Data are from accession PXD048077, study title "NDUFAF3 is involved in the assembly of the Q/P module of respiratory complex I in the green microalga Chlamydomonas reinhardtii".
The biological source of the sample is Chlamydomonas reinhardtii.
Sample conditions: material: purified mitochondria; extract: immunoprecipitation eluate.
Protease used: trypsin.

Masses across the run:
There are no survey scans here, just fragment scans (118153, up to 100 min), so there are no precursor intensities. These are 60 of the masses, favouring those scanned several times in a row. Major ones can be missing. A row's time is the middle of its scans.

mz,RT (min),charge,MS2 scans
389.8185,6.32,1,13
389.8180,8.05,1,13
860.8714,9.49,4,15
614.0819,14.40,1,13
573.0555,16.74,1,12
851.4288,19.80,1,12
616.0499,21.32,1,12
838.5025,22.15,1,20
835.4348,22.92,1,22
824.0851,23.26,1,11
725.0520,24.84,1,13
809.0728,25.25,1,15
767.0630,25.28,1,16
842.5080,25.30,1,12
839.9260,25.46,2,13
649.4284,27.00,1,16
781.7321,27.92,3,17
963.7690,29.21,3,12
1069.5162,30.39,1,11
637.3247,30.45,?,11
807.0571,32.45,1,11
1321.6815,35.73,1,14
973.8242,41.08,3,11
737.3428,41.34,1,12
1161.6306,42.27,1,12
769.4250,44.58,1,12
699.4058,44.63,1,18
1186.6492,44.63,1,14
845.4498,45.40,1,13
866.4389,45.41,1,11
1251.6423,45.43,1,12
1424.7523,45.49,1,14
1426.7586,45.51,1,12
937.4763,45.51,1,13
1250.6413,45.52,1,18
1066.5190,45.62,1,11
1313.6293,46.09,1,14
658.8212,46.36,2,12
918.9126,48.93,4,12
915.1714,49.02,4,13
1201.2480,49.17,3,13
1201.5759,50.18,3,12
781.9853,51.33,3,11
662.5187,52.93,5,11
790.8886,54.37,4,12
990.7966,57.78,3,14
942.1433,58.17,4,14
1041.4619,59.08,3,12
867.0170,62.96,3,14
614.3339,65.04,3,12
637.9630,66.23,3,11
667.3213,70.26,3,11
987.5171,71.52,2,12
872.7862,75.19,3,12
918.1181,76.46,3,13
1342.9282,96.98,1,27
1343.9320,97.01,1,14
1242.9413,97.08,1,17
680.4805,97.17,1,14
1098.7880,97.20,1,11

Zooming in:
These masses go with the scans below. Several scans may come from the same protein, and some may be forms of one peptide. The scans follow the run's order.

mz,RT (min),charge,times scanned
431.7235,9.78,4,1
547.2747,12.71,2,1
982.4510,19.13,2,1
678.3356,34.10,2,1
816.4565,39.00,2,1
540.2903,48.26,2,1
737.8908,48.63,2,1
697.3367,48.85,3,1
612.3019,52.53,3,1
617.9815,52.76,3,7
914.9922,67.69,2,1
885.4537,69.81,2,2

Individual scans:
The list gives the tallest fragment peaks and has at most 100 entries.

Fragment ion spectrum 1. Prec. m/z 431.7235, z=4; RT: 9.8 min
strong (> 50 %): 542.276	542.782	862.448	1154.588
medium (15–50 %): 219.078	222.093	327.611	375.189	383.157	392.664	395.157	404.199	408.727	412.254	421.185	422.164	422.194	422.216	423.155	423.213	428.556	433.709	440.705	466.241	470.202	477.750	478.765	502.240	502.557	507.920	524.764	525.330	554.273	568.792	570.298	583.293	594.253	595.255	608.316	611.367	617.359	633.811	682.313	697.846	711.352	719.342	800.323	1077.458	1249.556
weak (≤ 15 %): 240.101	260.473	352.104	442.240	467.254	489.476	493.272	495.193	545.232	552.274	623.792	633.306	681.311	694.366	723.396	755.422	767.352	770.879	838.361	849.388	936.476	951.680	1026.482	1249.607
Interpreted peaks:
m/z 617.36: y6
m/z 442.24: y8^2 +EH
m/z 477.75: y9^2 +A
m/z 542.28: y10^2 +E
m/z 1154.59: y11 +A
m/z 570.30: b5
m/z 936.48: y9-H2O
m/z 568.79: y11-H2O^2
m/z 633.31: y12-NH3^2
m/z 552.27: b5-H2O
m/z 542.78: y10^2 M+1
Candidate peptides:
- ALEQQAEAEHKGDVAK 90%

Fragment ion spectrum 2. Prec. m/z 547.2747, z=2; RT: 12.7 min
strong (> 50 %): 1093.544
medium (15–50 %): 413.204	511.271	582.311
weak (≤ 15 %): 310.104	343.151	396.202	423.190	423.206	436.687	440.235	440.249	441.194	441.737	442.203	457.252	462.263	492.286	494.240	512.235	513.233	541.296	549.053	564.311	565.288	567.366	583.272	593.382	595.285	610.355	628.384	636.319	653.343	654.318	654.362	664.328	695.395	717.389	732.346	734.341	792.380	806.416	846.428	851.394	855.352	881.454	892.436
Interpreted peaks:
m/z 440.24: y3 +HQR
m/z 511.27: y4 +A
m/z 582.31: y5 +A
m/z 653.34: y6 +A
m/z 881.45: y8 +DL
m/z 441.19: b4
m/z 512.24: b5 +A
m/z 583.27: b6 +A
m/z 654.32: b7 +A
m/z 423.21: y3-NH3
m/z 494.24: y4-NH3
m/z 565.29: y5-NH3
m/z 636.32: y6-NH3
m/z 310.10: b3-H2O
m/z 423.19: b4-H2O
m/z 413.20: a4
Candidate peptides:
- [Gln->pyro-Glu]-QTDLAAAHQR 99%

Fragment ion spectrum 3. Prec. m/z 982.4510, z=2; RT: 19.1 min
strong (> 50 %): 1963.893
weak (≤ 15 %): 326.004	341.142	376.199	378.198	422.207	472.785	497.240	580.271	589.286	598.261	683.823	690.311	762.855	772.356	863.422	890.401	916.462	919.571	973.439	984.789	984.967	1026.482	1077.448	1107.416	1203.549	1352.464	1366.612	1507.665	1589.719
Interpreted peaks:
m/z 589.29: y5
m/z 690.31: y6 +T
m/z 1026.48: y10
m/z 1366.61: y13 +PDQ
m/z 683.82: y13^2
m/z 762.86: y15^2 +GT
m/z 341.14: b3 +[Gln->pyro-Glu]-QQT
m/z 497.24: b5 +VG
m/z 1203.55: b12
m/z 1507.67: y15-NH3
m/z 422.21: b4-H2O
m/z 580.27: b6-H2O
m/z 973.44: precursor-H2O^2
Candidate peptides:
- [Gln->pyro-Glu]-QQTVGTPDQHAGATPDMAR 90%

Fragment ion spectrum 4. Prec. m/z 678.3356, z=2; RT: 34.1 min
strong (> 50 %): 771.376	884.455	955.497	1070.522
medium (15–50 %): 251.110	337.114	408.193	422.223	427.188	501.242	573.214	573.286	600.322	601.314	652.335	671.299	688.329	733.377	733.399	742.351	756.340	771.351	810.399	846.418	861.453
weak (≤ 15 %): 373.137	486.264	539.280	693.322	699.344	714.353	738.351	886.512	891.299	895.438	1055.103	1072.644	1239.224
Interpreted peaks:
m/z 501.24: y3 +YYR
m/z 714.35: y5 +NV
m/z 771.38: y6 +G
m/z 884.46: y7 +L
m/z 955.50: y8 +A
m/z 1070.52: y9 +D
m/z 756.34: b8
Candidate peptides:
- VGEDALGNVYYR 99%

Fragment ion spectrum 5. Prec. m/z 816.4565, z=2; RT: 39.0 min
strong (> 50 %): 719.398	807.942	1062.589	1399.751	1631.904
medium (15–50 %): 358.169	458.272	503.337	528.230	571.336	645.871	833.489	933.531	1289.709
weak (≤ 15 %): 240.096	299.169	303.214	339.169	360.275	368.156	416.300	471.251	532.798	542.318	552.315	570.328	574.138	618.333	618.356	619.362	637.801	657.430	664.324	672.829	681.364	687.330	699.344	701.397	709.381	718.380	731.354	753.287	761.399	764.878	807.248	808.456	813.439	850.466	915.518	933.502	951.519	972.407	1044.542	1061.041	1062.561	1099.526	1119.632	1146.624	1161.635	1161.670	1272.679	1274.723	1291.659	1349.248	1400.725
Interpreted peaks:
m/z 303.21: y2 +KR
m/z 416.30: y3 +L
m/z 503.34: y4 +S
m/z 618.36: y5 +D
m/z 719.40: y6 +T
m/z 933.53: y8 +TL
m/z 1062.59: y9 +E
m/z 1161.64: y10 +V
m/z 1289.71: y11 +Q
m/z 709.38: y12^2 +Q
m/z 471.25: b4
m/z 570.33: b5 +V
m/z 701.40: y6-H2O
m/z 915.52: y8-H2O
m/z 458.27: y8-H2O^2
m/z 1272.68: y11-NH3
m/z 1399.75: y12-H2O
m/z 1400.73: y12-NH3
m/z 552.32: b5-H2O
m/z 681.36: b6-H2O
m/z 807.94: precursor-NH3^2
m/z 1631.90: precursor
m/z 358.17: TQQ internal
Candidate peptides:
- LTQQVETLTDSLKR 99%

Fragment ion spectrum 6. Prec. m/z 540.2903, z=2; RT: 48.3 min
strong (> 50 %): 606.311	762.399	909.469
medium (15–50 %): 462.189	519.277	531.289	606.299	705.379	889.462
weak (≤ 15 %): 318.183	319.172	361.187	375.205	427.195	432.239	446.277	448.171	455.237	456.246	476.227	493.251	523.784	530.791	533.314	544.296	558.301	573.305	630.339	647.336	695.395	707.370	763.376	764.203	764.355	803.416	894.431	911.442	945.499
Interpreted peaks:
m/z 432.24: y4
m/z 519.28: y5 +S
m/z 606.31: y6 +S
m/z 705.38: y7 +V
m/z 762.40: y8 +G
m/z 909.47: y9 +F
m/z 455.24: y9^2
m/z 318.18: b3 +GLF
m/z 375.21: b4 +G
m/z 531.29: precursor-H2O^2
Candidate peptides:
- GLFGVSSLGDK 99%

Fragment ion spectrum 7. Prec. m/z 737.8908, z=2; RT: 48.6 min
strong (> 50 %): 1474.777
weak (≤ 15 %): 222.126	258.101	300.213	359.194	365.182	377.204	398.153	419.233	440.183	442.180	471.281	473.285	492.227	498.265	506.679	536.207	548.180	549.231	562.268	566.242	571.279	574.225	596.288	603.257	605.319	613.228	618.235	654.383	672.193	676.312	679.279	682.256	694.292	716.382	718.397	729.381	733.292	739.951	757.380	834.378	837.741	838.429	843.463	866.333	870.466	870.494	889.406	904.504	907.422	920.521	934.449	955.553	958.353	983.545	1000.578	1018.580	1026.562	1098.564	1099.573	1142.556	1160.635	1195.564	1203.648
Interpreted peaks:
m/z 377.20: y3 +TEK
m/z 492.23: y4 +D
m/z 605.32: y5 +I
m/z 718.40: y6 +L
m/z 904.50: y8 +VS
m/z 1203.65: y11 +ADI
m/z 571.28: b5
m/z 757.38: b7 +VS
m/z 870.47: b8 +L
m/z 983.55: b9 +I
m/z 1098.56: b10 +D
m/z 359.19: y3-H2O
m/z 440.18: b4-H2O
m/z 955.55: a9
m/z 729.38: precursor-NH3^2
m/z 1474.78: precursor
m/z 1099.57: b10 M+1
Candidate peptides:
- DRADIVSLIDTEK 90%

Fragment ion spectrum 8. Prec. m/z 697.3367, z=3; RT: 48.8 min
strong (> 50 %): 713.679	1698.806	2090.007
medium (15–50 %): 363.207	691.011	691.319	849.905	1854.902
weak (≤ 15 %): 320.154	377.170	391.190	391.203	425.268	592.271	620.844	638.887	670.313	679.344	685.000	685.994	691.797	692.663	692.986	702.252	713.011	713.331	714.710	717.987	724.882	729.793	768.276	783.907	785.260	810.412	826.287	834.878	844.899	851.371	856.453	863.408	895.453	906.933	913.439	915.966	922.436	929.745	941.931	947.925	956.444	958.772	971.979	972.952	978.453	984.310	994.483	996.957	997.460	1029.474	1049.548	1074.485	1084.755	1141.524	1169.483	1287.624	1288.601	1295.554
Interpreted peaks: no assignments
Candidate peptides: no reliable match

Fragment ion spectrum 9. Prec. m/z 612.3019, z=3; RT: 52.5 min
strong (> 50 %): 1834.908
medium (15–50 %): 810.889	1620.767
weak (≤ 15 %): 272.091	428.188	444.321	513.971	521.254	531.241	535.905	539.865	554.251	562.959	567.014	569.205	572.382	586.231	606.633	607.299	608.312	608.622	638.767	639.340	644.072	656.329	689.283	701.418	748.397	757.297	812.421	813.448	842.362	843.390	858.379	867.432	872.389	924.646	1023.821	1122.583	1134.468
Interpreted peaks:
m/z 444.32: y4
m/z 572.38: y5 +Q
m/z 701.42: y6 +E
m/z 639.34: y10^2
m/z 1620.77: y13 +N[Ammonia-loss]DM
m/z 810.89: y13^2
m/z 867.43: y14^2 +L
m/z 1134.47: b9
m/z 606.63: precursor-NH3^3
m/z 1834.91: precursor
Candidate peptides:
- TLN[Ammonia-loss]DMRQEYEQLIAK 35%
- none of these 65%

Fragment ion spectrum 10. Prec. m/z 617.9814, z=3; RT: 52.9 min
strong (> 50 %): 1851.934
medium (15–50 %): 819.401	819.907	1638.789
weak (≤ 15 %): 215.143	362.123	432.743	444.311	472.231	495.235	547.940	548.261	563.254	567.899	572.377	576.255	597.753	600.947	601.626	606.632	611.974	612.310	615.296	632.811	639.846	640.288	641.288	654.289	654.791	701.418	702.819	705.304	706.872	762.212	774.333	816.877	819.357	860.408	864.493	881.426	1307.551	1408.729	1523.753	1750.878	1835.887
Interpreted peaks:
m/z 444.31: y4
m/z 572.38: y5 +Q
m/z 701.42: y6 +E
m/z 864.49: y7 +Y
m/z 432.74: y7^2
m/z 1408.73: y11
m/z 1523.75: y12 +D
m/z 819.40: y13^2 +N
m/z 1750.88: y14 +L
m/z 215.14: b2 +TL
m/z 576.26: b9^2
m/z 611.97: precursor-H2O^3
m/z 612.31: precursor-NH3^3
m/z 1851.93: precursor
m/z 819.91: y13^2 M+1
Candidate peptides:
- TLNDMRQEYEQLIAK 99%

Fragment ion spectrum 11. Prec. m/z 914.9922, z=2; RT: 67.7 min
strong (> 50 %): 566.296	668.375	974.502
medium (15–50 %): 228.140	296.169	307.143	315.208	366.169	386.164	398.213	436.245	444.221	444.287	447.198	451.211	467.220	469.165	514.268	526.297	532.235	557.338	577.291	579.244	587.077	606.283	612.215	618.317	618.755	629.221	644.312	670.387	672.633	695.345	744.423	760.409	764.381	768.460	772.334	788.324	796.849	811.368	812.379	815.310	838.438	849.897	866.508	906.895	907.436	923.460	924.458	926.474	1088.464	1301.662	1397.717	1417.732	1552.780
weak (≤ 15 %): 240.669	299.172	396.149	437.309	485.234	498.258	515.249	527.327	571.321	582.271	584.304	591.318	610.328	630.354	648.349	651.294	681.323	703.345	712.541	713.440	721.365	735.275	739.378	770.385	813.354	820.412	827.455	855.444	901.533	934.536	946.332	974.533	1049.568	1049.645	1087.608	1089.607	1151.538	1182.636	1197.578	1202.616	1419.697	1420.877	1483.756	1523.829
Interpreted peaks:
m/z 307.14: y2 +C[Carbamidomethyl]K
m/z 651.29: y5 +LAC[Carbamidomethyl]
m/z 764.38: y6 +I
m/z 974.50: y8 +PI
m/z 1087.61: y9 +I
m/z 1202.62: y10 +D
m/z 1417.73: y12 +NT
m/z 299.17: b3 +VQA
m/z 526.30: b5 +LN
m/z 855.44: b8 +TDI
m/z 610.33: b6-NH3
m/z 838.44: b8-NH3
m/z 827.46: a8
Candidate peptides:
- VQALNTDIPIILAC[Carbamidomethyl]C[Carbamidomethyl]K 99%

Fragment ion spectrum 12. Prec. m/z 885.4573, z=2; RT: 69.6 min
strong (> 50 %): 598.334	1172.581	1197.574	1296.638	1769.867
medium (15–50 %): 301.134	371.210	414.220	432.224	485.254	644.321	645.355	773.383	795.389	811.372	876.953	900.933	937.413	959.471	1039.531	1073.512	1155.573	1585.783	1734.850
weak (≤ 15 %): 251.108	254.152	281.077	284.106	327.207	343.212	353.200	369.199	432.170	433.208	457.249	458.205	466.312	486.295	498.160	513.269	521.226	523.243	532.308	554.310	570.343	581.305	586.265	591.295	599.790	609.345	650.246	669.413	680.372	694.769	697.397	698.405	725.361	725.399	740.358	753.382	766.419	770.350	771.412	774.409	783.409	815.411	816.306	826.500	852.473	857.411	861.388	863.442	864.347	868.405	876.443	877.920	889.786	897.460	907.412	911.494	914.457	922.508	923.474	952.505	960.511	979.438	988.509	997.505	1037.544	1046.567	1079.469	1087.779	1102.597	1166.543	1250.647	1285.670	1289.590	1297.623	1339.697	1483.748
Interpreted peaks:
m/z 432.22: y3 +EQR
m/z 773.38: y6 +QNV
m/z 959.47: y7 +W
m/z 1073.51: y8 +N
m/z 1172.58: y9 +V
m/z 1285.67: y10 +I
m/z 1585.78: y12 +WN
m/z 371.21: b3 +AIW
m/z 485.25: b4 +N
m/z 598.33: b5 +I
m/z 697.40: b6 +V
m/z 513.27: y4-H2O
m/z 1155.57: y9-NH3
m/z 353.20: b3-H2O
m/z 581.31: b5-NH3
m/z 680.37: b6-NH3
m/z 343.21: a3
m/z 570.34: a5
m/z 669.41: a6
m/z 876.44: precursor-H2O^2
m/z 876.95: precursor-NH3^2
Candidate peptides:
- AIWNIVNWQNVEQR 99%

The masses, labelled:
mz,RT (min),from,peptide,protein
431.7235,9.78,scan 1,ALEQQAEAEHKGDVAK,MSD2
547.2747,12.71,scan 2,[Gln->pyro-Glu]-QTDLAAAHQR,Uncharacterized protein (A8IAV8)
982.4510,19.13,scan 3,[Gln->pyro-Glu]-QQTVGTPDQHAGATPDMAR,Uncharacterized protein (A0A2K3DCT0)
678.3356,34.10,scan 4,VGEDALGNVYYR,Uncharacterized protein (A0A2K3DCT0)
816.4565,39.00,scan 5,LTQQVETLTDSLKR,GrpE protein homolog (A8JES1)
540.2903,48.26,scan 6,GLFGVSSLGDK,EF-hand domain-containing protein (A0A2K3DHN4)
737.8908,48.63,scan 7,DRADIVSLIDTEK,Uncharacterized protein (A8IAV8)
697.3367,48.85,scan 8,not assigned,-
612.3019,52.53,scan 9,TLN[Ammonia-loss]DMRQEYEQLIAK (only a guess),-
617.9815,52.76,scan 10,TLNDMRQEYEQLIAK,-
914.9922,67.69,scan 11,VQALNTDIPIILAC[Carbamidomethyl]C[Carbamidomethyl]K,EF-hand domain-containing protein (A0A2K3DHN4)
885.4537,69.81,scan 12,AIWNIVNWQNVEQR,MSD2

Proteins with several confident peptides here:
- Scans 1 and 12: 2 peptides of Superoxide dismutase (MSD2, A8JAX1). These scans cover residues 66-81 and 204-217 of its 223 residues.
- Scans 2 and 7: 2 peptides of Uncharacterized protein (CHLRE_10g434200v5, A8IAV8). These scans cover residues 38-50 and 113-122 of its 173 residues.
- Scans 3 and 4: 2 peptides of Uncharacterized protein (CHLRE_09g401150v5, A0A2K3DCT0). These scans cover residues 28-39 and 117-135 of its 182 residues.
- Scans 6 and 11: 2 peptides of EF-hand domain-containing protein (CHLRE_08g375200v5, A0A2K3DHN4). These scans cover residues 103-118 and 812-822 of its 828 residues.